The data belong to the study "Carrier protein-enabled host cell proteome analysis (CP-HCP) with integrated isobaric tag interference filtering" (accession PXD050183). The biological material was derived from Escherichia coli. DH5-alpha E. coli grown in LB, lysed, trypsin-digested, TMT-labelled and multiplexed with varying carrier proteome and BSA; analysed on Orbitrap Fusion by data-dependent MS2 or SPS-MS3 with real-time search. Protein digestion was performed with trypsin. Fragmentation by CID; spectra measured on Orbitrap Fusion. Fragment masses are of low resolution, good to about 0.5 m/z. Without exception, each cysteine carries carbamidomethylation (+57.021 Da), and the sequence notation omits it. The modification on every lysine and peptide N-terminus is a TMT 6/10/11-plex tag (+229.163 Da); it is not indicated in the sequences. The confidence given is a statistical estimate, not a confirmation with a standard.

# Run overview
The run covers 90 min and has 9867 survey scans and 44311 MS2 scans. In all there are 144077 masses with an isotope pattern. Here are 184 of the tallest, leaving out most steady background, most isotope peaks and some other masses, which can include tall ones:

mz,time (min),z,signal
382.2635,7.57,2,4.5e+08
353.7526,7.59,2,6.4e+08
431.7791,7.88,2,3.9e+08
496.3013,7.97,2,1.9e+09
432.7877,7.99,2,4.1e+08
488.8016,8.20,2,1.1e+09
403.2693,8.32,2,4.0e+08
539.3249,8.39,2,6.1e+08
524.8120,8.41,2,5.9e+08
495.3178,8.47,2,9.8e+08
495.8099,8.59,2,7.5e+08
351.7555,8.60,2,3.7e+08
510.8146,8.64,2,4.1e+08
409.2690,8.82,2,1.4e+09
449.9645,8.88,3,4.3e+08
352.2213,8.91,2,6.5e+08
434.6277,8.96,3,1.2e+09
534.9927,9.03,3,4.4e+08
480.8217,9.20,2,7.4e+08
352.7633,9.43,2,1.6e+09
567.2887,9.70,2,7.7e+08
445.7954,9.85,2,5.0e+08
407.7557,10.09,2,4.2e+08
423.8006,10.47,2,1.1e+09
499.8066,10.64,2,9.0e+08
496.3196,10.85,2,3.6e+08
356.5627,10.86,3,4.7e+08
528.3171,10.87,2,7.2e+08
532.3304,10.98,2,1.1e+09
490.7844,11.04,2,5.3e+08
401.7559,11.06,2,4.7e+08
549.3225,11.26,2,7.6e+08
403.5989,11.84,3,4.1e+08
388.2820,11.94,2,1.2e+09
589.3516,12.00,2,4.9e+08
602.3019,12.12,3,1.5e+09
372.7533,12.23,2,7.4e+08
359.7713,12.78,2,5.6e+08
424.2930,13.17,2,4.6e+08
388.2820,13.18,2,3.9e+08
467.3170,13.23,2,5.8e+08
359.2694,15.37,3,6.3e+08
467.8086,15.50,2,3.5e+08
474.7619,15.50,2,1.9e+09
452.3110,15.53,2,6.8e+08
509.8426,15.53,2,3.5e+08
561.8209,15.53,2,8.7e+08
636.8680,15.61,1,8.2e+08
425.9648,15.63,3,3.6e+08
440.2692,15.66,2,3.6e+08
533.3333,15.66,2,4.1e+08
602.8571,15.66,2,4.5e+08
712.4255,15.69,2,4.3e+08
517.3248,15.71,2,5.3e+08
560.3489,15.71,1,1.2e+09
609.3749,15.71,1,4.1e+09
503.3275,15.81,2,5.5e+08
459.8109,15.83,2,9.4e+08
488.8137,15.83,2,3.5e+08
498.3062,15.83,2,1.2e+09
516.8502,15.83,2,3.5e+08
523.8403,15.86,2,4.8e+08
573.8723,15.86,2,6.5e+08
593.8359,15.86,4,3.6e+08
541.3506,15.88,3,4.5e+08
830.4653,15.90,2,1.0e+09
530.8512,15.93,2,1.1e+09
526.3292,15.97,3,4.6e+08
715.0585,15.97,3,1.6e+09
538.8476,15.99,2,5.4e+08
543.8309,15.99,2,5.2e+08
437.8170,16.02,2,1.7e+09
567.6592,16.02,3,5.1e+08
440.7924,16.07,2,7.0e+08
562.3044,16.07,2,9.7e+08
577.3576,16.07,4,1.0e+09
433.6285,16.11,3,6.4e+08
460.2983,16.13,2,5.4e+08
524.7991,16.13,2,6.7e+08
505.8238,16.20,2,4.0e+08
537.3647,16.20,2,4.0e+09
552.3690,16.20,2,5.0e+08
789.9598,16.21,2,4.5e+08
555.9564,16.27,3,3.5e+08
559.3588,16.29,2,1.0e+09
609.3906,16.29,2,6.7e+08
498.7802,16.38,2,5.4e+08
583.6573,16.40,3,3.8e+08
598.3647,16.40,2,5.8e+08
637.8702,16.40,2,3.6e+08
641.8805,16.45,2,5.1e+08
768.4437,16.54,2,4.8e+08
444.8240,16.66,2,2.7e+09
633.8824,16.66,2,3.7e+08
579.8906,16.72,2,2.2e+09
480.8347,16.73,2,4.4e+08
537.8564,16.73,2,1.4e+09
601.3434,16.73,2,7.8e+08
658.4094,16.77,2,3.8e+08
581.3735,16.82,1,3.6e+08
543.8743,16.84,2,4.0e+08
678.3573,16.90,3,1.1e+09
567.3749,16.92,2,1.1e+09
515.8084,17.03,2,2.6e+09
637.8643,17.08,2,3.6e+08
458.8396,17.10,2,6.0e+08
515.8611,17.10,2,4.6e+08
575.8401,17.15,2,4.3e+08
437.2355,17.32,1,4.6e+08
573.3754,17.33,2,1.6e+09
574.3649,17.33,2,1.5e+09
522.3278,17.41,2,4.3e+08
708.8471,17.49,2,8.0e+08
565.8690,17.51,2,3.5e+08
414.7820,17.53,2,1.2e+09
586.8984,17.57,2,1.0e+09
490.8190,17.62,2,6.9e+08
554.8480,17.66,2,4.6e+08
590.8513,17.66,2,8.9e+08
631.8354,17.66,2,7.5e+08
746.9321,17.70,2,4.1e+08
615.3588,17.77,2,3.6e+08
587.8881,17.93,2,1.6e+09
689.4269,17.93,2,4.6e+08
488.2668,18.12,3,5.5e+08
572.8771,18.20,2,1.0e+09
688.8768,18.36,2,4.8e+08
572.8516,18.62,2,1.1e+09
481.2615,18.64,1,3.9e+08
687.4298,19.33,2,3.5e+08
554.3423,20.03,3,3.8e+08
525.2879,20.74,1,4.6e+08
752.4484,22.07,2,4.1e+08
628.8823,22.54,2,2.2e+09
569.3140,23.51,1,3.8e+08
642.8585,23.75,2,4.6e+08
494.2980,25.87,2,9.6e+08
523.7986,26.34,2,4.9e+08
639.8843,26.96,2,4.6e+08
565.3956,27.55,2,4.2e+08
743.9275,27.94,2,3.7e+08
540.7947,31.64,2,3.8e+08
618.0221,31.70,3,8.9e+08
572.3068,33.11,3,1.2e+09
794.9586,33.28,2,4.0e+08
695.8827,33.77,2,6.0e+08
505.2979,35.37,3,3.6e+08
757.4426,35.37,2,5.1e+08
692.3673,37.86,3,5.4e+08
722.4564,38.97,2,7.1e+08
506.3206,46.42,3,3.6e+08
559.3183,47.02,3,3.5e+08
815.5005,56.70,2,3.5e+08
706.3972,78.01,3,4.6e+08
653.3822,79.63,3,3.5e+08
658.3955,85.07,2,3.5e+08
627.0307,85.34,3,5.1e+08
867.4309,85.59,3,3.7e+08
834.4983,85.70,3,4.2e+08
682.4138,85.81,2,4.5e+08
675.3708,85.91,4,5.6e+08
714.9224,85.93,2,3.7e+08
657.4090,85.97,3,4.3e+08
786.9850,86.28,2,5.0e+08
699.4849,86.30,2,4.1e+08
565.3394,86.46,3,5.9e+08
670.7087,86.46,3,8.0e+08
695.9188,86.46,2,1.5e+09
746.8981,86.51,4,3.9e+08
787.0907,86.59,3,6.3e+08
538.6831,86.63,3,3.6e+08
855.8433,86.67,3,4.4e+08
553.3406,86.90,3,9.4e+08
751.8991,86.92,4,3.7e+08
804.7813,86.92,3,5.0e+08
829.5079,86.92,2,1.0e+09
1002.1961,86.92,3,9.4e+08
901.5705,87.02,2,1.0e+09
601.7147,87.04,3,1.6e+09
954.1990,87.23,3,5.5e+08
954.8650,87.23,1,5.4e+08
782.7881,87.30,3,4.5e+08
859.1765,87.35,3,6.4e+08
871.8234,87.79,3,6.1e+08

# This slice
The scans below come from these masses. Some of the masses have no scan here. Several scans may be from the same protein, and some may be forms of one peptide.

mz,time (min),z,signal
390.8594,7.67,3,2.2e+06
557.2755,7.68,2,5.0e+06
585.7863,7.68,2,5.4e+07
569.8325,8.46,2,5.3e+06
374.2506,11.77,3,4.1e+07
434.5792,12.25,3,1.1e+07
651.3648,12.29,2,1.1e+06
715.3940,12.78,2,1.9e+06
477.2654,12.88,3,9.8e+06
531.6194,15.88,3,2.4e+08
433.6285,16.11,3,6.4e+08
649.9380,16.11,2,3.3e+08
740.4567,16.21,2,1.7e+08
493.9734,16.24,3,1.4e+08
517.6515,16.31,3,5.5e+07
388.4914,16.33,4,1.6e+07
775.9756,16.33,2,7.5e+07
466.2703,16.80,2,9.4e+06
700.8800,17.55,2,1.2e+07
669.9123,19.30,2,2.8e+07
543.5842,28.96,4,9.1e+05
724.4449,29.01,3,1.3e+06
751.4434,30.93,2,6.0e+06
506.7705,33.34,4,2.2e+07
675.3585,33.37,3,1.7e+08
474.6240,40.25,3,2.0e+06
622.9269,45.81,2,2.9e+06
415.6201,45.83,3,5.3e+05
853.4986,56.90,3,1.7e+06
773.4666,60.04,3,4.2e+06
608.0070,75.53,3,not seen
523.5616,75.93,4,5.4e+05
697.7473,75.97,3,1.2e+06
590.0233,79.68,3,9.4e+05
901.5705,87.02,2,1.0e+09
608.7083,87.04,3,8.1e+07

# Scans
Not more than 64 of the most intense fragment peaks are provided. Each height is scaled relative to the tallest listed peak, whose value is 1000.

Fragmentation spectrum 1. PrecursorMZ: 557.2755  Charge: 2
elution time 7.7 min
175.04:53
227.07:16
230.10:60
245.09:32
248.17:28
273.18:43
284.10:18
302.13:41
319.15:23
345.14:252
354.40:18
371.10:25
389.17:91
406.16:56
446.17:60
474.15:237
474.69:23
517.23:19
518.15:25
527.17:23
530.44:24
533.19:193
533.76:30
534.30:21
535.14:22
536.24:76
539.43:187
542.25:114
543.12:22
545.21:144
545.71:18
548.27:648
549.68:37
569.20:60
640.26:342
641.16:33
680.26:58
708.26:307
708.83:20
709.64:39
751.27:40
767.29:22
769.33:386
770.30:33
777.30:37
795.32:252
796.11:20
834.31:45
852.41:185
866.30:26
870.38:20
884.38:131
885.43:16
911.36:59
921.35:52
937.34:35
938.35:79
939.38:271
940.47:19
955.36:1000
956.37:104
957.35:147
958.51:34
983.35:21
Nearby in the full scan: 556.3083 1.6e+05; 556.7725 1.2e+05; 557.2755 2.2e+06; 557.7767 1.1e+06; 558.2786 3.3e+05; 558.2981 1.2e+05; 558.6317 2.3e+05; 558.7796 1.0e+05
Fragment matches: 175.04 (y1) | 245.09 (y2-NH3) | 302.13 (y3-NH3) | 319.15 (y3) | 345.14 (b1) | 389.17 (y4-NH3) | 406.16 (y4) | 446.17 (a2) | 474.15 (b2) | 517.23 (a3) | 527.17 (b3-H2O) | 545.21 (b3) | 548.27 (prec-H2O++) | 569.20 (y5) | 640.26 (y6) | 641.16 (y6 isotope) | 680.26 (a4) | 708.26 (b4) | 751.27 (y7-H2O) | 767.29 (a5) | 769.33 (y7) | 770.30 (y7 isotope) | 777.30 (b5-H2O) | 795.32 (b5) | 834.31 (b6-H2O) | 852.41 (b6) | 911.36 (a7) | 921.35 (b7-H2O) | 939.38 (b7) | 940.47 (b7 isotope)
Best hit: DEAYSGSR
Confidence: 99%
Could also be: none found

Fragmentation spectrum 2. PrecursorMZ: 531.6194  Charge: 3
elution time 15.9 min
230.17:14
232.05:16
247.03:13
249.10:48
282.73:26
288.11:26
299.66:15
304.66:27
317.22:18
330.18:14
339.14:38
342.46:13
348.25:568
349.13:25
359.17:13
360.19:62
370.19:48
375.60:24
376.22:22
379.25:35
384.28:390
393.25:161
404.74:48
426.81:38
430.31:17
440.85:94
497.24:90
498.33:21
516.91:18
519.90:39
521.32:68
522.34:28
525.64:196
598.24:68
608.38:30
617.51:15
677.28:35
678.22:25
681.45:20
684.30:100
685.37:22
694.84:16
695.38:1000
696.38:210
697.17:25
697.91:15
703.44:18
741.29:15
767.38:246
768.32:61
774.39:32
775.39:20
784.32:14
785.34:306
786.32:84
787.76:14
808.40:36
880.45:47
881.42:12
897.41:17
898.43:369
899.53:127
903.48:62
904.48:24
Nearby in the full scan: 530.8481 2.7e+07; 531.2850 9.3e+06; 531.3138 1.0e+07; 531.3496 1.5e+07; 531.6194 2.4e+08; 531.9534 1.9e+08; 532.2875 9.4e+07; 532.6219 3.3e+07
Fragment matches: 249.10 (y4++) | 348.25 (y6++) | 360.19 (y3) | 393.25 (b1) | 404.74 (y7++) | 440.85 (b5-H2O++) | 497.24 (y4) | 521.32 (b2) | 522.34 (b2 isotope) | 525.64 (prec-H2O+++) | 598.24 (y5) | 684.30 (b3) | 685.37 (b3 isotope) | 695.38 (y6) | 696.38 (y6 isotope) | 767.38 (b4-H2O) | 785.34 (b4) | 786.32 (b4 isotope) | 808.40 (y7) | 880.45 (b5-H2O) | 898.43 (b5) | 899.53 (b5 isotope)
Best hit: YQYTIPTHQGR
Confidence: 99%
Could also be: none found

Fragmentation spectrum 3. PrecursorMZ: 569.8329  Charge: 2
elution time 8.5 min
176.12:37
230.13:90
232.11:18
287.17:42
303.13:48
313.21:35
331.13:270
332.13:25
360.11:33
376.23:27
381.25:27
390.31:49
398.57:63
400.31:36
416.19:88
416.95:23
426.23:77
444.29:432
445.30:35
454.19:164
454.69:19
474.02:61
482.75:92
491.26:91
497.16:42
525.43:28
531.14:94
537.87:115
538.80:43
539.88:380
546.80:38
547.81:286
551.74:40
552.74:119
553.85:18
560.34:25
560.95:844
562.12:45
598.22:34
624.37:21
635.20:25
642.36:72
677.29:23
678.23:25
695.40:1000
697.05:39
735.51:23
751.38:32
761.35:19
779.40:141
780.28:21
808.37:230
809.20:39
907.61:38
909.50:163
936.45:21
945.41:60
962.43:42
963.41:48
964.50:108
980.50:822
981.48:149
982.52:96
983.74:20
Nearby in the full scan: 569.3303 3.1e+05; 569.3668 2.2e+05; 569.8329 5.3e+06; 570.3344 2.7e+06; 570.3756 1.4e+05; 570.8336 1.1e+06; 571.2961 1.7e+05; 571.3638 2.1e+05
Against scan 2, the neutral mass is about 454.19 Da lighter. The peaks in common include that scan's y3, y4, y5, y6 and y7. Shifted by that mass: scan 2's b4 to 331.13 (b1 here), b5 to 444.29 (b2 here).
Fragment matches: 232.11 (y2) | 303.13 (a1) | 331.13 (b1) | 360.11 (y3) | 416.19 (a2) | 426.23 (b2-H2O) | 444.29 (b2) | 445.30 (b2 isotope) | 454.19 (b6++) | 482.75 (b7++) | 497.16 (y4) | 560.95 (prec-H2O++) | 598.22 (y5) | 624.37 (b4-H2O) | 642.36 (b4) | 677.29 (y6-H2O) | 678.23 (y6-NH3) | 695.40 (y6) | 751.38 (a5) | 761.35 (b5-H2O) | 779.40 (b5) | 780.28 (b5 isotope) | 808.37 (y7) | 809.20 (y7 isotope) | 907.61 (b6) | 964.50 (b7)
Best hit: TIPTHQGR
Confidence: 99%
Could also be: none found

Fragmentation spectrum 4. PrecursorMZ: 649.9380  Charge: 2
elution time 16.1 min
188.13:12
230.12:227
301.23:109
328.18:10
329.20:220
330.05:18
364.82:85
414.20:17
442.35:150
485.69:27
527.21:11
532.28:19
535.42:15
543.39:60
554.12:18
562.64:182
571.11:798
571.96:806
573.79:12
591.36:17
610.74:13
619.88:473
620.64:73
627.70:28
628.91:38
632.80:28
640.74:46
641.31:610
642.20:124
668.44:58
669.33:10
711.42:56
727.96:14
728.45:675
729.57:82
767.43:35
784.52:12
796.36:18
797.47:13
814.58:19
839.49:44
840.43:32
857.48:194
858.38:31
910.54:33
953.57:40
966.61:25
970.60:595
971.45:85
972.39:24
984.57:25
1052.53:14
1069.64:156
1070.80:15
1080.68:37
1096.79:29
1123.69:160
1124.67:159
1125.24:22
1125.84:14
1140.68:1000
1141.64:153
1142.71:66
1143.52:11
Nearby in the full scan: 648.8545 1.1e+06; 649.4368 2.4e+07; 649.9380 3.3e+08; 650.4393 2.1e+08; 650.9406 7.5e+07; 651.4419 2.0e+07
Fragment matches: 301.23 (a1) | 329.20 (b1) | 364.82 (y4++) | 442.35 (b2) | 485.69 (y6++) | 543.39 (a3) | 641.31 (prec-H2O++) | 668.44 (b4) | 669.33 (b4 isotope) | 711.42 (y4-NH3) | 728.45 (y4) | 729.57 (y4 isotope) | 767.43 (b5) | 839.49 (y5-H2O) | 857.48 (y5) | 858.38 (y5 isotope) | 953.57 (y6-NH3) | 970.60 (y6) | 971.45 (y6 isotope) | 1096.79 (a6)
Best hit: VIEPVKR
Confidence: 99%
Could also be: none found

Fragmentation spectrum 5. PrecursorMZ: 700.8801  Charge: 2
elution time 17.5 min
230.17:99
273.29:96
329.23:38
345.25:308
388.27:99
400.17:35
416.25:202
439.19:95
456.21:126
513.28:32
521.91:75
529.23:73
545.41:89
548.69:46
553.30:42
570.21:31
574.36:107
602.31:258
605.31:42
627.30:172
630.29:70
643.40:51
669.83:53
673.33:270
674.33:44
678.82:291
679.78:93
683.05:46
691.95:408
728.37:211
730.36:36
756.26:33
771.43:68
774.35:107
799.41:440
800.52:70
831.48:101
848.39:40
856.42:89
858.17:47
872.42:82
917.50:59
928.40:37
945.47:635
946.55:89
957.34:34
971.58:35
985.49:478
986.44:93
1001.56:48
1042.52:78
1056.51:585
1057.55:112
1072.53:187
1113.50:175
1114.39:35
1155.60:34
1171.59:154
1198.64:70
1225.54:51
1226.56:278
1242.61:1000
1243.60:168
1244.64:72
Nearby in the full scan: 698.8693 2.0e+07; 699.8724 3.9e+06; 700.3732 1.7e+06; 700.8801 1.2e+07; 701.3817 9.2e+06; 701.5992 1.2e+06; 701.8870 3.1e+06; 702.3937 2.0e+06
Fragment matches: 345.25 (b1) | 388.27 (a2) | 400.17 (y8++) | 416.25 (b2) | 439.19 (y4-NH3) | 456.21 (y4) | 553.30 (y5-NH3) | 570.21 (y5) | 574.36 (a3) | 602.31 (b3) | 627.30 (y6) | 673.33 (b4) | 674.33 (b4 isotope) | 691.95 (prec-H2O++) | 728.37 (y7) | 756.26 (b5-H2O) | 774.35 (b5) | 799.41 (y8) | 800.52 (y8 isotope) | 831.48 (b6) | 917.50 (a7) | 928.40 (b7-NH3) | 945.47 (b7) | 946.55 (b7 isotope) | 985.49 (y9) | 986.44 (y9 isotope) | 1042.52 (b8) | 1056.51 (y10) | 1057.55 (y10 isotope) | 1113.50 (b9) | 1114.39 (b9 isotope) | 1198.64 (a10) | 1226.56 (b10)
Best hit: DAWATGNPALR
Confidence: 99%
Could also be: none found

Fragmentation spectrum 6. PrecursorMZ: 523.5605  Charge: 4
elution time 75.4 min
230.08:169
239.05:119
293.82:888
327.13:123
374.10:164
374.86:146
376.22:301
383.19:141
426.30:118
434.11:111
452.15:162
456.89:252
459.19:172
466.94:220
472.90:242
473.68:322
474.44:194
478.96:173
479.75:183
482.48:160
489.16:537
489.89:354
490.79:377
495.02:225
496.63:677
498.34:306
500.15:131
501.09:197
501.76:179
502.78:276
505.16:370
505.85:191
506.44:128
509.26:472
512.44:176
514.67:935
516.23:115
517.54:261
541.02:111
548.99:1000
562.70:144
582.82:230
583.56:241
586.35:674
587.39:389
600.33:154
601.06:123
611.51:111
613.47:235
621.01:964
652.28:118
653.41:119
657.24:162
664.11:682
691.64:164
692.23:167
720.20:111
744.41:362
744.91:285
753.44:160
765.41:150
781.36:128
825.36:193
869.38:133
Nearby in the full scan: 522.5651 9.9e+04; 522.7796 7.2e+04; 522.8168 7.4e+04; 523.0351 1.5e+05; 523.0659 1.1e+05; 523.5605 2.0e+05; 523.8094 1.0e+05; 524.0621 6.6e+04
Fragment matches: 293.82 (y3++) | 376.22 (y1) | 489.16 (y2) | 498.34 (b7++) | 548.99 (y8++) | 586.35 (y3) | 613.47 (y9++) | 652.28 (b4) | 657.24 (y4) | 664.11 (y10++) | 744.41 (b12-H2O++) | 753.44 (b12++) | 765.41 (b5)
Best hit: ASYTLTEPQLTAPLK
Confidence: 99%
Could also be: none found

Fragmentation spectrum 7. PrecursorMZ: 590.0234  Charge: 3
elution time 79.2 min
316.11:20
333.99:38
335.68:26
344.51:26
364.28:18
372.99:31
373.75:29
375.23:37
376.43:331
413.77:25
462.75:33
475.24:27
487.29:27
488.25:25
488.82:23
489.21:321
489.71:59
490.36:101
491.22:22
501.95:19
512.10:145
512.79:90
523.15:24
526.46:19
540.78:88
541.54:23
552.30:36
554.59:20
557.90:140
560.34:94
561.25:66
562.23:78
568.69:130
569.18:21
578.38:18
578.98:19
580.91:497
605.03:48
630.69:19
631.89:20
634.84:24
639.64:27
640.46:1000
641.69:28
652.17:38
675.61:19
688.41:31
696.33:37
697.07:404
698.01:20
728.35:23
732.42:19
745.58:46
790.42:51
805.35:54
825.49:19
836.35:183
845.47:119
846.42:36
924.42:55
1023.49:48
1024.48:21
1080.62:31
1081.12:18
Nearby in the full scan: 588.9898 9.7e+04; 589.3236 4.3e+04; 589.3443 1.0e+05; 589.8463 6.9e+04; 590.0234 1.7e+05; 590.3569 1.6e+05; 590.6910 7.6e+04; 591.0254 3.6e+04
Fragment matches: 376.43 (y1) | 462.75 (b6++) | 489.21 (y2) | 512.10 (b7++) | 540.78 (b8++) | 560.34 (y3) | 640.46 (b10++) | 688.41 (y4) | 697.07 (b11++) | 728.35 (y5-NH3) | 745.58 (y5) | 924.42 (b6) | 1023.49 (b7) | 1024.48 (b7 isotope) | 1080.62 (b8)
Best hit: IMTSYVVGQALK
Confidence: 99%
Could also be: none found

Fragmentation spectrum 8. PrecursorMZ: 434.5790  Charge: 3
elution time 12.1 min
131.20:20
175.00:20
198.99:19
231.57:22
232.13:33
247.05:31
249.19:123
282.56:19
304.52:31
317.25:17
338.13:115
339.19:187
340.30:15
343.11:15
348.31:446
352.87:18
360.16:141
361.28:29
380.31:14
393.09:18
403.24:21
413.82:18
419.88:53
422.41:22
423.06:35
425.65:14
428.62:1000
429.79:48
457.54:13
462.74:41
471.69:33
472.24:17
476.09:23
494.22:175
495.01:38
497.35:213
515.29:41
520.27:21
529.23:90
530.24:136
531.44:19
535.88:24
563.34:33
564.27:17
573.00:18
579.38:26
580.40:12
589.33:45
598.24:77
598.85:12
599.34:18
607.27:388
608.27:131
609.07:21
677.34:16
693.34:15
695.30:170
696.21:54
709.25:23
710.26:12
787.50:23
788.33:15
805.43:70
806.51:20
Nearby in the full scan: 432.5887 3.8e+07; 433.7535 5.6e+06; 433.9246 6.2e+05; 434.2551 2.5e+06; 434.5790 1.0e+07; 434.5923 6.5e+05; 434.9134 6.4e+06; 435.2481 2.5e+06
Relative to scan 3, the neutral mass is about 163.06 Da heavier. The peaks in common include scan 3's y2, y3, y4, y5 and y6. Shifted by that mass, divided by the ion's charge: scan 3's b1 to 494.22 (b2 here), b2 to 607.27 (b3 here), b4 to 805.43 (b5 here), b6++ to 535.88 (b7++ here).
Fragment matches: 232.13 (y2) | 249.19 (y4++) | 339.19 (y6-H2O++) | 348.31 (y6++) | 360.16 (y3) | 361.28 (y3 isotope) | 403.24 (b5++) | 428.62 (prec-H2O+++) | 462.74 (b6-H2O++) | 471.69 (b6++) | 494.22 (b2) | 497.35 (y4) | 535.88 (b7++) | 579.38 (a3) | 589.33 (b3-H2O) | 598.24 (y5) | 607.27 (b3) | 608.27 (b3 isotope) | 695.30 (y6) | 696.21 (y6 isotope) | 787.50 (b5-H2O) | 788.33 (b5-H2O isotope) | 805.43 (b5) | 806.51 (b5 isotope)
Best hit: YTIPTHQGR
Confidence: 99%
Could also be: none found

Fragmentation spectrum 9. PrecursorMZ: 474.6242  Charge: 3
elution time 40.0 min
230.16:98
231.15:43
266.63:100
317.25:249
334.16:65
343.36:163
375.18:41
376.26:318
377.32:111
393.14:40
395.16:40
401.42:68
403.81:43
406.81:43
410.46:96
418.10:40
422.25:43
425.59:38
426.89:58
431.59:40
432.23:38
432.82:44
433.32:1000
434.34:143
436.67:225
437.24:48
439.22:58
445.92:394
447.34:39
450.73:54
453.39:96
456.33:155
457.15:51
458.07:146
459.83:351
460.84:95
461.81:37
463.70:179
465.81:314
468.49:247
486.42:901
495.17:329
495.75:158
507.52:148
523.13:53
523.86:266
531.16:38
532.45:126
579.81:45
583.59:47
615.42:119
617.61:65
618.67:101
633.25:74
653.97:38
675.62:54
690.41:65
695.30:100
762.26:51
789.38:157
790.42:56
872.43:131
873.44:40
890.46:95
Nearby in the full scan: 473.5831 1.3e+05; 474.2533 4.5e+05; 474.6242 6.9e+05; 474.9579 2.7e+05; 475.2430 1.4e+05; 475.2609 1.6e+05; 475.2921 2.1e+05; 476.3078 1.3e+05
Fragment matches: 266.63 (y3++) | 317.25 (y4++) | 343.36 (b1) | 376.26 (y1) | 377.32 (y1 isotope) | 432.23 (y6++) | 433.32 (y2) | 434.34 (y2 isotope) | 445.92 (b6++) | 486.42 (b7-H2O++) | 495.17 (b7++) | 523.86 (b8++) | 532.45 (y3) | 690.41 (b4) | 789.38 (b5) | 790.42 (b5 isotope) | 872.43 (b6-H2O) | 873.44 (b6-H2O isotope) | 890.46 (b6)
Best hit: LTDMVTVGK
Confidence: 99%
Could also be: none found

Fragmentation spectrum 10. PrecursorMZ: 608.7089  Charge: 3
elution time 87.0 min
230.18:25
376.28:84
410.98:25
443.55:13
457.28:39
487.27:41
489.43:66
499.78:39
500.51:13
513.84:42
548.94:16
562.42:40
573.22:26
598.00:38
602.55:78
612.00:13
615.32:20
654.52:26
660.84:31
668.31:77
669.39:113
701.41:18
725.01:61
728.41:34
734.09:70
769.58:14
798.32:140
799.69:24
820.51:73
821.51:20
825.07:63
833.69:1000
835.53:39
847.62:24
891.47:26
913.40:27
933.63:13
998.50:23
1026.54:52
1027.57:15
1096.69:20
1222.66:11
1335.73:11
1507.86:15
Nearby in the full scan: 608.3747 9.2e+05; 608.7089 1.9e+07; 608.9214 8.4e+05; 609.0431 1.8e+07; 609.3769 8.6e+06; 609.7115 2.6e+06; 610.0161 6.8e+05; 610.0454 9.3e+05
Fragment matches: no ion series assigned
Best hit: unidentified

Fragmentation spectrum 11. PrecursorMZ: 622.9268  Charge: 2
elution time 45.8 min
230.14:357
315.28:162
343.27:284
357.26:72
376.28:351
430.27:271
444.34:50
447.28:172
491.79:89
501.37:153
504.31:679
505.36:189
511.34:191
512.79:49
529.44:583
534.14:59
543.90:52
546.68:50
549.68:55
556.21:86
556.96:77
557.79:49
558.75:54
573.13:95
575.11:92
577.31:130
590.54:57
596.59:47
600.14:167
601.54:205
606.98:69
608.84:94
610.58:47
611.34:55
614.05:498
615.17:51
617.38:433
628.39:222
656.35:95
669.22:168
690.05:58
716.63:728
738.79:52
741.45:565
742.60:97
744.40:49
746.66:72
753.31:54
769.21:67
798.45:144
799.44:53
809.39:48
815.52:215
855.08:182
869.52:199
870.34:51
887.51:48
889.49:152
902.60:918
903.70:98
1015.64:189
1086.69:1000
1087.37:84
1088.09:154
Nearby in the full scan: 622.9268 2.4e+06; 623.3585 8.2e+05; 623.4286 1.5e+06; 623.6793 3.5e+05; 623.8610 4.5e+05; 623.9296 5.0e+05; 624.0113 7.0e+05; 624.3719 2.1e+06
Fragment matches: 315.28 (a1) | 343.27 (b1) | 376.28 (y1) | 430.27 (b2) | 447.28 (y2) | 501.37 (a3) | 504.31 (y3) | 505.36 (y3 isotope) | 511.34 (b3-H2O) | 529.44 (b3) | 611.34 (b4-NH3) | 614.05 (prec-H2O++) | 617.38 (y4) | 628.39 (b4) | 716.63 (y5) | 741.45 (b5) | 742.60 (b5 isotope) | 798.45 (b6) | 799.44 (b6 isotope) | 815.52 (y6) | 869.52 (b7) | 870.34 (b7 isotope) | 902.60 (y7) | 903.70 (y7 isotope)
Best hit: ISVVLGAK
Confidence: 99%
Could also be: none found

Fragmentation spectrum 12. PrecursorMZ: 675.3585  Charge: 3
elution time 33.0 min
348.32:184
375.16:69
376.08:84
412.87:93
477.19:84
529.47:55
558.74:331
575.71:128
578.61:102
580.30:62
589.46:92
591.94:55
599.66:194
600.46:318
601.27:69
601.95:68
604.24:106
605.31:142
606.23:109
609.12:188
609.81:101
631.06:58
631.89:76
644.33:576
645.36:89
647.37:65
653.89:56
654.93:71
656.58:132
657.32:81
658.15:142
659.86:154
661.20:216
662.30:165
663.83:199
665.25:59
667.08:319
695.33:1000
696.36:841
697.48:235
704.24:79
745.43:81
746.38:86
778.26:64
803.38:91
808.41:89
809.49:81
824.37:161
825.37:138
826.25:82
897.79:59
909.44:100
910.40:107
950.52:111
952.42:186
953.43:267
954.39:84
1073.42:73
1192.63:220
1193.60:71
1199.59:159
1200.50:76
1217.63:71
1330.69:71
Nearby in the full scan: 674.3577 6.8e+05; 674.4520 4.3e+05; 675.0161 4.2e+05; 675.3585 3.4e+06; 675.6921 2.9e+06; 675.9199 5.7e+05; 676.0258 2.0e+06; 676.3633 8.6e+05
Relative to scan 2, the neutral mass is about 431.22 Da heavier. Shared peaks include that scan's y6, y6++ and y7. Shifted by that mass: that scan's b1 to 824.37 (b5 here), b2 to 952.42 (b6 here).
Fragment matches: 348.32 (y6++) | 558.74 (b7++) | 580.30 (y5-H2O) | 591.94 (y10-H2O++) | 604.24 (b3) | 609.12 (b8++) | 644.33 (b4-NH3) | 645.36 (b4-NH3 isotope) | 661.20 (b4) | 665.25 (b9++) | 695.33 (y6) | 808.41 (y7) | 824.37 (b5) | 909.44 (y8) | 952.42 (b6)
Best hit: NIFGYQYTIPTHQGR
Confidence: 99%
Could also be: none found

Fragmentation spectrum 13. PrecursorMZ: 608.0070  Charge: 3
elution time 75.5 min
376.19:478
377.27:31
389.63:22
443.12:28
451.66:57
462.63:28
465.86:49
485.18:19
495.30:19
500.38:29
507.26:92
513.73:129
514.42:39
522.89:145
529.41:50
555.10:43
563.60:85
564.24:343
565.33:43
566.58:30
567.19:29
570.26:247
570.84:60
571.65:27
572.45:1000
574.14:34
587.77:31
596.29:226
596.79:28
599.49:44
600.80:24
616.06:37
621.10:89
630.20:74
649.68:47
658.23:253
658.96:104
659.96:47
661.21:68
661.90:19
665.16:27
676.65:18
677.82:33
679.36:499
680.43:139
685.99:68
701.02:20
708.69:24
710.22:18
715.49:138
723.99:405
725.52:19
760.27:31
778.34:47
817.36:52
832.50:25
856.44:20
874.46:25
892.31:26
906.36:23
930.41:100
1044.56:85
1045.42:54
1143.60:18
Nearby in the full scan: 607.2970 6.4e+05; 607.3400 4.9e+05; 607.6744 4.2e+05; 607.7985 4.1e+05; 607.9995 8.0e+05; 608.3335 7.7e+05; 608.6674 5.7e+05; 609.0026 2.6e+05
Fragment matches: 376.19 (y1) | 377.27 (y1 isotope) | 389.63 (y5++) | 465.86 (b6++) | 507.26 (y2) | 513.73 (b7-H2O++) | 522.89 (b7++) | 564.24 (y3) | 565.33 (y3 isotope) | 572.45 (b8++) | 658.23 (b10++) | 679.36 (y4) | 680.43 (y4 isotope) | 723.99 (b11++) | 778.34 (y5) | 817.36 (b5) | 892.31 (y6) | 930.41 (b6) | 1044.56 (b7) | 1045.42 (b7 isotope) | 1143.60 (b8)
Best hit: LWSSNLNVDGMK
Confidence: 99%
Could also be: none found

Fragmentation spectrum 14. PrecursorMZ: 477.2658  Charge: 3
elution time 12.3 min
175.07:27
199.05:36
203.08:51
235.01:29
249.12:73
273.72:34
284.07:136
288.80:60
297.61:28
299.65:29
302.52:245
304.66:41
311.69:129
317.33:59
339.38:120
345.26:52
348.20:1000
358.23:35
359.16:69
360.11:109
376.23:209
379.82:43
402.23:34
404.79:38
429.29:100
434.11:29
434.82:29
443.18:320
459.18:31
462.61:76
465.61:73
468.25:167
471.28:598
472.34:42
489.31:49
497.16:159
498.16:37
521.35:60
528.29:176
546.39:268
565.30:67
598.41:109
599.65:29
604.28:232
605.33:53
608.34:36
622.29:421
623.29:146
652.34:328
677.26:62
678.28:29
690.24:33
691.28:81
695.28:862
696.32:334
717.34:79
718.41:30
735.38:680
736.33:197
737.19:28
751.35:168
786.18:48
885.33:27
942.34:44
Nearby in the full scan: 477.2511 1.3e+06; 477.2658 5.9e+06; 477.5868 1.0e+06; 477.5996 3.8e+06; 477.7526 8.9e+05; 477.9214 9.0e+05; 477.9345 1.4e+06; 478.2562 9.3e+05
Compared with scan 8, the neutral mass is about 128.06 Da heavier. Shared peaks include that scan's y3, y4, y4++, y6 and y6++. Moved by the same mass: that scan's b2 to 622.29 (b3 here), b3 to 735.38 (b4 here).
Fragment matches: 175.07 (y1) | 249.12 (y4++) | 299.65 (y5++) | 311.69 (b3++) | 348.20 (y6++) | 358.23 (b1) | 360.11 (y3) | 404.79 (y7++) | 471.28 (prec-H2O+++) | 497.16 (y4) | 498.16 (y4 isotope) | 521.35 (b2) | 604.28 (b3-H2O) | 622.29 (b3) | 623.29 (b3 isotope) | 677.26 (y6-H2O) | 695.28 (y6) | 696.32 (y6 isotope) | 717.34 (b4-H2O) | 735.38 (b4) | 736.33 (b4 isotope)
Best hit: QYTIPTHQGR
Confidence: 99%
Could also be: none found

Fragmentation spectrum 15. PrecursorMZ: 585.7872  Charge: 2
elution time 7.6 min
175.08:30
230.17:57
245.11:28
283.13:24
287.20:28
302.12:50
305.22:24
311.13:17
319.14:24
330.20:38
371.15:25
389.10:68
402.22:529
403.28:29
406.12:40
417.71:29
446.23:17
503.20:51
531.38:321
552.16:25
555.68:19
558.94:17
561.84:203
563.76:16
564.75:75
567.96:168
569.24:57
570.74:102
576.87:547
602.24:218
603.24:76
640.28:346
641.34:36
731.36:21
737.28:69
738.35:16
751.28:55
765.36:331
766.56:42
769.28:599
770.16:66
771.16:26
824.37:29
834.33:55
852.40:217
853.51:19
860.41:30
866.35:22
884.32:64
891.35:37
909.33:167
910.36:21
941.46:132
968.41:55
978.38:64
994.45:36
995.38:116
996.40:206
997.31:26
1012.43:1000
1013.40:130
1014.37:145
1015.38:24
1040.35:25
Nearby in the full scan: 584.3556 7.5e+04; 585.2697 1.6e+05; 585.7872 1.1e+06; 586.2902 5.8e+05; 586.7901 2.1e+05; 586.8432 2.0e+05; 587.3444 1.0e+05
Against scan 1, this peptide measures about 57.02 Da heavier. The two peak together, so the shorter may have broken off the longer in the ion source. Recurring here: that scan's y1, y3, y4, y5, y6 and y7. Moved by the same mass: scan 1's b1 to 402.22 (b2 here), b2 to 531.38 (b3 here), b3 to 602.24 (b4 here), b4 to 765.36 (b5 here), b5 to 852.40 (b6 here).
Fragment matches: 175.08 (y1) | 245.11 (y2-NH3) | 287.20 (b1) | 302.12 (y3-NH3) | 319.14 (y3) | 389.10 (y4-NH3) | 402.22 (b2) | 403.28 (b2 isotope) | 406.12 (y4) | 503.20 (a3) | 531.38 (b3) | 552.16 (y5-NH3) | 569.24 (y5) | 576.87 (prec-H2O++) | 602.24 (b4) | 603.24 (b4 isotope) | 640.28 (y6) | 641.34 (y6 isotope) | 751.28 (y7-H2O) | 765.36 (b5) | 769.28 (y7) | 770.16 (y7 isotope) | 824.37 (a6) | 834.33 (b6-H2O) | 852.40 (b6) | 853.51 (b6 isotope) | 866.35 (y8-H2O) | 884.32 (y8) | 891.35 (b7-H2O) | 909.33 (b7) | 910.36 (b7 isotope) | 968.41 (a8) | 978.38 (b8-H2O) | 996.40 (b8) | 997.31 (b8 isotope)
Best hit: GDEAYSGSR
Confidence: 99%
Could also be: none found

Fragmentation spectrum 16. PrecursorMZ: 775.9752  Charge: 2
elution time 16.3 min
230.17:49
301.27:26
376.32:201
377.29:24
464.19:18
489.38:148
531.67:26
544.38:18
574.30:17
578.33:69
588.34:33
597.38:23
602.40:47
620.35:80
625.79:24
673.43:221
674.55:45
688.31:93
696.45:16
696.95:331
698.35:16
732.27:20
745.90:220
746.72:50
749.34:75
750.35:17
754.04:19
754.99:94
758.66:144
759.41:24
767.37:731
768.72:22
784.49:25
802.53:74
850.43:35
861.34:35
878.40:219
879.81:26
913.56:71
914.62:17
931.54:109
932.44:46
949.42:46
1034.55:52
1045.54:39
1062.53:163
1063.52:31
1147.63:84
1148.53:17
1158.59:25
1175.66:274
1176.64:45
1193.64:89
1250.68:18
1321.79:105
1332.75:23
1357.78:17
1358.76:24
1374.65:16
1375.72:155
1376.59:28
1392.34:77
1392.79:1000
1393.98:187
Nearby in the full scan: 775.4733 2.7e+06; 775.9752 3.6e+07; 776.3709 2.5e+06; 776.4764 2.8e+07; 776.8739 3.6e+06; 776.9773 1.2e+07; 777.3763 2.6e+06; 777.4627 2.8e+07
Fragment matches: 301.27 (b1) | 376.32 (y1) | 377.29 (y1 isotope) | 489.38 (y2) | 588.34 (b8++) | 620.35 (b3) | 625.79 (y8++) | 673.43 (y4) | 674.55 (y4 isotope) | 732.27 (b4-NH3) | 749.34 (b4) | 750.35 (b4 isotope) | 767.37 (prec-H2O++) | 784.49 (y5-H2O) | 802.53 (y5) | 850.43 (a5) | 861.34 (b5-NH3) | 878.40 (b5) | 913.56 (y6-H2O) | 914.62 (y6-H2O isotope) | 931.54 (y6) | 949.42 (b6) | 1034.55 (a7) | 1045.54 (b7-NH3) | 1062.53 (b7) | 1063.52 (b7 isotope) | 1147.63 (a8) | 1158.59 (b8-NH3) | 1175.66 (b8) | 1176.64 (b8 isotope)
Best hit: AYREEAIIK
Confidence: 99%
Could also be: none found

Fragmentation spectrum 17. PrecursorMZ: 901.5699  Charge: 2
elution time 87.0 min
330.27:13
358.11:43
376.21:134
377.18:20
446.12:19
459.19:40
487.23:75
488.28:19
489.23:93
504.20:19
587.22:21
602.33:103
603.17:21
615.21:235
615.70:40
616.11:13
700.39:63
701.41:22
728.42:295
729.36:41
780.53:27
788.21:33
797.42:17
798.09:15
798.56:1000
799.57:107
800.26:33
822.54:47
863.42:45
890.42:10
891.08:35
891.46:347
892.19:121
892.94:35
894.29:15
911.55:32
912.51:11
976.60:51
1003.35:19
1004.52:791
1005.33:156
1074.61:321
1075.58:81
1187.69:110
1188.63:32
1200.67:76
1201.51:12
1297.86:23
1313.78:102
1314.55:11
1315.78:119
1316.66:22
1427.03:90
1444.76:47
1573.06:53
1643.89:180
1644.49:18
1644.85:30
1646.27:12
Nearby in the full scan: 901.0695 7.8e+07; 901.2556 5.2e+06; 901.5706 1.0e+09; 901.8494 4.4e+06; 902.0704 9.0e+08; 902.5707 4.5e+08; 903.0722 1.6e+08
Fragment matches: 330.27 (a2) | 358.11 (b2) | 376.21 (y1) | 377.18 (y1 isotope) | 459.19 (a3) | 487.23 (b3) | 488.28 (b3 isotope) | 489.23 (y2) | 587.22 (a4) | 602.33 (y3) | 603.17 (y3 isotope) | 615.21 (b4) | 700.39 (a5) | 728.42 (b5) | 729.36 (b5 isotope) | 780.53 (y5-H2O) | 798.56 (y5) | 799.57 (y5 isotope) | 863.42 (a6) | 891.46 (b6) | 892.19 (prec-H2O++) | 911.55 (y6) | 912.51 (y6 isotope) | 976.60 (a7) | 1004.52 (b7) | 1005.33 (b7 isotope) | 1074.61 (y7) | 1075.58 (y7 isotope) | 1187.69 (y8) | 1188.63 (y8 isotope) | 1200.67 (b9) | 1201.51 (b9 isotope) | 1297.86 (y9-H2O) | 1313.78 (b10) | 1315.78 (y9) | 1316.66 (y9 isotope) | 1427.03 (b11 or y10-H2O) | 1444.76 (y10)
Best hit: GAEQIYIPVLIK
Confidence: 99%
Could also be: none found

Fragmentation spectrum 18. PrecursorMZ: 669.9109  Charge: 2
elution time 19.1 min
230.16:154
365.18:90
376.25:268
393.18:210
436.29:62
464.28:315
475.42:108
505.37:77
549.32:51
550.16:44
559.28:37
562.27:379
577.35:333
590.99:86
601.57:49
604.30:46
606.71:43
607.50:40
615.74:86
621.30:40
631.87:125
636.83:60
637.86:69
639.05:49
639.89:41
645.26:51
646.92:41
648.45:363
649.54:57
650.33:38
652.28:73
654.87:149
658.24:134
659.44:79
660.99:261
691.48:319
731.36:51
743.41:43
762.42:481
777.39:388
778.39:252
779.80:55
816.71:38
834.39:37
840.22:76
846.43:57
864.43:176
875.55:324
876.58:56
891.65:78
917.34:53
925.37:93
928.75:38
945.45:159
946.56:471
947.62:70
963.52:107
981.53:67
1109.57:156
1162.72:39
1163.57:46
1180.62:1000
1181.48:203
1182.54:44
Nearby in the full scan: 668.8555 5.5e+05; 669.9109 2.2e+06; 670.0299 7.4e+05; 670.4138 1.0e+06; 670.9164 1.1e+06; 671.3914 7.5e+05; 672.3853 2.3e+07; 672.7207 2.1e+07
Fragment matches: 365.18 (a1) | 376.25 (y1) | 393.18 (b1) | 436.29 (a2) | 464.28 (b2) | 475.42 (y2) | 549.32 (a3) | 559.28 (b3-H2O) | 562.27 (y3) | 577.35 (b3) | 648.45 (b4) | 649.54 (b4 isotope) | 660.99 (prec-H2O++) | 691.48 (y4) | 762.42 (y5) | 777.39 (b5) | 778.39 (b5 isotope) | 846.43 (b6-H2O) | 864.43 (b6) | 875.55 (y6) | 876.58 (y6 isotope) | 945.45 (b7-H2O) | 946.56 (y7) | 947.62 (y7 isotope) | 963.52 (b7)
Best hit: YALAESVK
Confidence: 99%
Could also be: none found

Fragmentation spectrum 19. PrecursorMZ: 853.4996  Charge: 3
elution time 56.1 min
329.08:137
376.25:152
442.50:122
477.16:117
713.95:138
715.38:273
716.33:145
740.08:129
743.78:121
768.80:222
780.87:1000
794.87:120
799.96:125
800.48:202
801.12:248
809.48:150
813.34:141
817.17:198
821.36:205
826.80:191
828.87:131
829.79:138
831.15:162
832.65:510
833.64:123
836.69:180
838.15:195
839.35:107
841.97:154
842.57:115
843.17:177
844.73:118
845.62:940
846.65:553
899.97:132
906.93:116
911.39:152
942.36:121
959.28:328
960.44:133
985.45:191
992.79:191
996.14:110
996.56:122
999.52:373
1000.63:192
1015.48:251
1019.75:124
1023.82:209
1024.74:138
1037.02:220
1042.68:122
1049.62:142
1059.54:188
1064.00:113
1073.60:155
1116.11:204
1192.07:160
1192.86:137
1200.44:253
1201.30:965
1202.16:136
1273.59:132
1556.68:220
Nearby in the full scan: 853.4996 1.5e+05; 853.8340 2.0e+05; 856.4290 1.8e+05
Fragment matches: 329.08 (b1) | 376.25 (y1) | 442.50 (b2) | 477.16 (y2) | 743.78 (b10++) | 780.87 (y10++) | 799.96 (b11++) | 813.34 (b6) | 838.15 (y11++) | 845.62 (y6) | 846.65 (y6 isotope) | 959.28 (y14++) | 985.45 (b15++) | 999.52 (b8) | 1000.63 (b8 isotope) | 1023.82 (y15++) | 1059.54 (y16++) | 1073.60 (y8) | 1116.11 (y17++)
Best hit: VLAEGNADEKLDPASLTK
Confidence: 99%
Could also be: none found

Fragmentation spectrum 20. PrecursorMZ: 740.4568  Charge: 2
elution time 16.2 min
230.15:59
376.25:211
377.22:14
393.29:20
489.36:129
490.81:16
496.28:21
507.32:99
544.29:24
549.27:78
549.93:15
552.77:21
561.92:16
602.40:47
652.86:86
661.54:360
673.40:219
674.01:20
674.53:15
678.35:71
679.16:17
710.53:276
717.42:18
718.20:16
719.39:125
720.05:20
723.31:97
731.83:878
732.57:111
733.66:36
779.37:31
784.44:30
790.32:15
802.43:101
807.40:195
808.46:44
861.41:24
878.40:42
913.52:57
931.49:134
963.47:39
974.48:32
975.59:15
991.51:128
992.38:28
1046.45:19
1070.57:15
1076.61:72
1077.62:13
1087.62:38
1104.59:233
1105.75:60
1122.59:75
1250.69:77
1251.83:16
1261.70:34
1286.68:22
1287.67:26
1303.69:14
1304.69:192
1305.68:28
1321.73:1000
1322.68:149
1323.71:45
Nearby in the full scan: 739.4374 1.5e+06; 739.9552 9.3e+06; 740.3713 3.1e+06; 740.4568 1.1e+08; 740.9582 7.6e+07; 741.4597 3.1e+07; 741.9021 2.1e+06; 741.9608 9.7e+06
Relative to scan 16, the neutral mass is about 71.04 Da lighter. Recurring here: scan 16's y1, y2, y4, y5 and y6. Shifted by that mass: that scan's b3 to 549.27 (b2 here), b4 to 678.35 (b3 here), b5 to 807.40 (b4 here), b6 to 878.40 (b5 here), b7 to 991.51 (b6 here).
Fragment matches: 376.25 (y1) | 377.22 (y1 isotope) | 489.36 (y2) | 496.28 (b6++) | 549.27 (b2) | 552.77 (b7++) | 602.40 (y3) | 673.40 (y4) | 678.35 (b3) | 679.16 (b3 isotope) | 731.83 (prec-H2O++) | 779.37 (a4) | 784.44 (y5-H2O) | 790.32 (b4-NH3) | 802.43 (y5) | 807.40 (b4) | 808.46 (b4 isotope) | 861.41 (b5-NH3) | 878.40 (b5) | 913.52 (y6-H2O) | 931.49 (y6) | 963.47 (a6) | 974.48 (b6-NH3) | 975.59 (b6-NH3 isotope) | 991.51 (b6) | 992.38 (b6 isotope) | 1076.61 (a7) | 1104.59 (b7) | 1105.75 (b7 isotope)
Best hit: YREEAIIK
Confidence: 99%
Could also be: none found

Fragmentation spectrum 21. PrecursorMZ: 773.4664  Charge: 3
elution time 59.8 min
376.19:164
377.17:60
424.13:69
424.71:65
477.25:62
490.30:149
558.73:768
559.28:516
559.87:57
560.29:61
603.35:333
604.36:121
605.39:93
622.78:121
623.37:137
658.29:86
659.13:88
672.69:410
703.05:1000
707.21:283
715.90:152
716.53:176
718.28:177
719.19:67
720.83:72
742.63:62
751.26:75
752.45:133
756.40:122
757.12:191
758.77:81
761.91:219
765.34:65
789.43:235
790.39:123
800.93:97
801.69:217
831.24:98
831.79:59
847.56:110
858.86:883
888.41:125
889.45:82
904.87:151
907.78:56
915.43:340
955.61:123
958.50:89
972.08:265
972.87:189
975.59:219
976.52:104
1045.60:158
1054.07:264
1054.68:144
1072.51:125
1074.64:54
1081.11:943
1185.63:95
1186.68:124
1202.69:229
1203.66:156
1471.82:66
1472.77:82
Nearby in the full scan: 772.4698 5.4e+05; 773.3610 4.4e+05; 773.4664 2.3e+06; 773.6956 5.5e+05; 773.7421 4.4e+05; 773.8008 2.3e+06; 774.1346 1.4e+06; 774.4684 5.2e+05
Fragment matches: 376.19 (y1) | 424.13 (b3++) | 490.30 (y2 or b2) | 558.73 (b6++) | 603.35 (y3) | 604.36 (y3 isotope) | 623.37 (b7++) | 672.69 (b8++) | 715.90 (b9++) | 718.28 (y4) | 719.19 (y4 isotope) | 756.40 (b10-H2O++) | 765.34 (b10++) | 789.43 (y5) | 790.39 (y5 isotope) | 800.93 (b11++) | 847.56 (b3) | 858.86 (b12++) | 888.41 (y6) | 889.45 (y6 isotope) | 915.43 (y13++ or b13++) | 958.50 (y7-NH3) | 975.59 (y7) | 976.52 (y7 isotope) | 1074.64 (y8) | 1185.63 (y9-NH3) | 1202.69 (y9) | 1203.66 (y9 isotope) | 1471.82 (y12)
Best hit: FLKPGDQVSVADLNK
Confidence: 99%
Could also be: none found

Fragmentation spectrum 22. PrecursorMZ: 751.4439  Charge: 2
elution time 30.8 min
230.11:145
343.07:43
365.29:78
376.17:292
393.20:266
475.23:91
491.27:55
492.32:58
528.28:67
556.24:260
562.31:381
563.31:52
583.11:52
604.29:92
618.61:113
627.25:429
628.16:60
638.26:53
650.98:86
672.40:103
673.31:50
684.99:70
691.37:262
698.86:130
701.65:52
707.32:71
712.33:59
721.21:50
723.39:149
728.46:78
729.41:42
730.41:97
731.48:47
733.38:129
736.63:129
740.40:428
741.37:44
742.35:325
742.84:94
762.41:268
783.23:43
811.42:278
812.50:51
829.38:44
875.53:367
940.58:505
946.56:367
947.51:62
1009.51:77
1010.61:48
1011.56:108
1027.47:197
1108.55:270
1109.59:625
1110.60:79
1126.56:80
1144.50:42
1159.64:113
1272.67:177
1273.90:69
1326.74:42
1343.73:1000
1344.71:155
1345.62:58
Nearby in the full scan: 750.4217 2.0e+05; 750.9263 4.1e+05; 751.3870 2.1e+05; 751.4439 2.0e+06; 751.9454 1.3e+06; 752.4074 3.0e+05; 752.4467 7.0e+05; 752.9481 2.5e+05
Against scan 18, this peptide measures about 163.07 Da heavier. The peaks in common include that scan's b1, y1, y2, y3, y4, y5, y6 and y7. Moved by the same mass: that scan's b2 to 627.25 (b3 here), b3 to 740.40 (b4 here), b4 to 811.42 (b5 here), b5 to 940.58 (b6 here), b6 to 1027.47 (b7 here).
Fragment matches: 365.29 (a1) | 376.17 (y1) | 393.20 (b1) | 475.23 (y2) | 528.28 (a2) | 556.24 (b2) | 562.31 (y3) | 563.31 (y3 isotope) | 627.25 (b3) | 628.16 (b3 isotope) | 691.37 (y4) | 712.33 (a4) | 740.40 (b4) | 741.37 (b4 isotope) | 742.35 (prec-H2O++) | 762.41 (y5) | 811.42 (b5) | 812.50 (b5 isotope) | 875.53 (y6) | 940.58 (b6) | 946.56 (y7) | 947.51 (y7 isotope) | 1009.51 (b7-H2O) | 1010.61 (b7-H2O isotope) | 1027.47 (b7) | 1108.55 (b8-H2O) | 1109.59 (y8) | 1110.60 (y8 isotope) | 1126.56 (b8)
Best hit: YYALAESVK
Confidence: 99%
Could also be: none found

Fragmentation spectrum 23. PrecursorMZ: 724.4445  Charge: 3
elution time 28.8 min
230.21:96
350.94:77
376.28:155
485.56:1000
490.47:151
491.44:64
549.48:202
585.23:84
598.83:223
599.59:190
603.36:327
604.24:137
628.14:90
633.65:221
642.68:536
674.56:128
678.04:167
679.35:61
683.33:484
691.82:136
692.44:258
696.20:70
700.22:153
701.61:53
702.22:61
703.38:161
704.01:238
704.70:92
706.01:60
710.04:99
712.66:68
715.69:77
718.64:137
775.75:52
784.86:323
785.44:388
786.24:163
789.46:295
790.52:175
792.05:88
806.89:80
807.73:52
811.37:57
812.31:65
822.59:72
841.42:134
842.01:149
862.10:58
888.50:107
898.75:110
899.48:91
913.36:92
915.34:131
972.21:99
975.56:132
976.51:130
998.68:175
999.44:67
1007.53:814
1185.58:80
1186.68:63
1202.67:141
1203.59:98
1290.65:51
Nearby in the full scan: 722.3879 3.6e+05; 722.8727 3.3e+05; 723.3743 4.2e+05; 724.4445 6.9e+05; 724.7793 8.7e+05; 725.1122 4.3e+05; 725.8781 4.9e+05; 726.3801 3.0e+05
Against scan 21, this peptide measures about 147.07 Da lighter. The peaks in common include scan 21's y1, y3, y5, y6, y7 and y9. Moved by the same mass, divided by the ion's charge: scan 21's b6++ to 485.56 (b5++ here), b7++ to 549.48 (b6++ here), b8++ to 598.83 (b7++ here), b9++ to 642.68 (b8++ here), b10++ to 691.82 (b9++ here).
Fragment matches: 376.28 (y1) | 485.56 (b5++) | 549.48 (b6++) | 598.83 (b7++) | 603.36 (y3) | 604.24 (y3 isotope) | 642.68 (b8++) | 691.82 (b9++) | 785.44 (b11++) | 789.46 (y5) | 790.52 (y5 isotope) | 841.42 (b12++) | 888.50 (y6) | 898.75 (b13++) | 915.34 (y13++) | 975.56 (y7) | 1202.67 (y9) | 1203.59 (y9 isotope)
Best hit: LKPGDQVSVADLNK
Confidence: 99%
Could also be: none found

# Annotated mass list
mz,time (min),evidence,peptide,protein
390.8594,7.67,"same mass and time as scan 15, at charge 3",GDEAYSGSR,tnaA
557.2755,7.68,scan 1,DEAYSGSR,tnaA
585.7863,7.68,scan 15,GDEAYSGSR,tnaA
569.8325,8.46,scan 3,TIPTHQGR,tnaA
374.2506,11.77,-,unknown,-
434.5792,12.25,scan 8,YTIPTHQGR,tnaA
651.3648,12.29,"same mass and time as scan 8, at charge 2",YTIPTHQGR,tnaA
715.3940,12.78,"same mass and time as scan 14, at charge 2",QYTIPTHQGR,tnaA
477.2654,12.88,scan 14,QYTIPTHQGR,tnaA
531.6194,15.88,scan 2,YQYTIPTHQGR,tnaA
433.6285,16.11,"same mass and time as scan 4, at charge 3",VIEPVKR,tnaA
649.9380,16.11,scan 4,VIEPVKR,tnaA
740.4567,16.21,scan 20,YREEAIIK,tnaA
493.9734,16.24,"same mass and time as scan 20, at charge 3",YREEAIIK,tnaA
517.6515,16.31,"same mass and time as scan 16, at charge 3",AYREEAIIK,tnaA
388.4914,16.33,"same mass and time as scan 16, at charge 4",AYREEAIIK,tnaA
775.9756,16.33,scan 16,AYREEAIIK,tnaA
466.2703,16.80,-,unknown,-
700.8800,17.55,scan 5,DAWATGNPALR,dacC
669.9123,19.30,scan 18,YALAESVK,tnaA
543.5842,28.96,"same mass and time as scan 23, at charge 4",LKPGDQVSVADLNK,dacC
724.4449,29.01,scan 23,LKPGDQVSVADLNK,dacC
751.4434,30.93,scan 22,YYALAESVK,tnaA
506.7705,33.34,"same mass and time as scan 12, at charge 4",NIFGYQYTIPTHQGR,tnaA
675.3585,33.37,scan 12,NIFGYQYTIPTHQGR,tnaA
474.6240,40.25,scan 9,LTDMVTVGK,dacC
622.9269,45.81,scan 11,ISVVLGAK,dacC
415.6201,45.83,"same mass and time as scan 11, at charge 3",ISVVLGAK,dacC
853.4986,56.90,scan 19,VLAEGNADEKLDPASLTK,dacC
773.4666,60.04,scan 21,FLKPGDQVSVADLNK,dacC
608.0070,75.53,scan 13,LWSSNLNVDGMK,dacC
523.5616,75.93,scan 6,ASYTLTEPQLTAPLK,dacC
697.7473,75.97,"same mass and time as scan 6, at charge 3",ASYTLTEPQLTAPLK,dacC
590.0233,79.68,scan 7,IMTSYVVGQALK,dacC
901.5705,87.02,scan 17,GAEQIYIPVLIK,tnaA
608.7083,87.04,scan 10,unknown,-

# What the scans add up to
- Scans 1, 2, 3, 4, 8, 12, 14, 15, 16, 17, 18, 20 and 22: 13 peptides of Tryptophanase (tnaA, P0A853). These scans cover residues 15-21, 25-33, 70-78 and 80-115 of its 471 residues.
- Scans 5, 6, 7, 9, 11, 13, 19, 21 and 23: 9 peptides of D-alanyl-D-alanine carboxypeptidase DacC (dacC, P08506). These scans cover residues 52-81, 87-106, 112-126, 224-235, 258-265 and 332-346 of its 400 residues.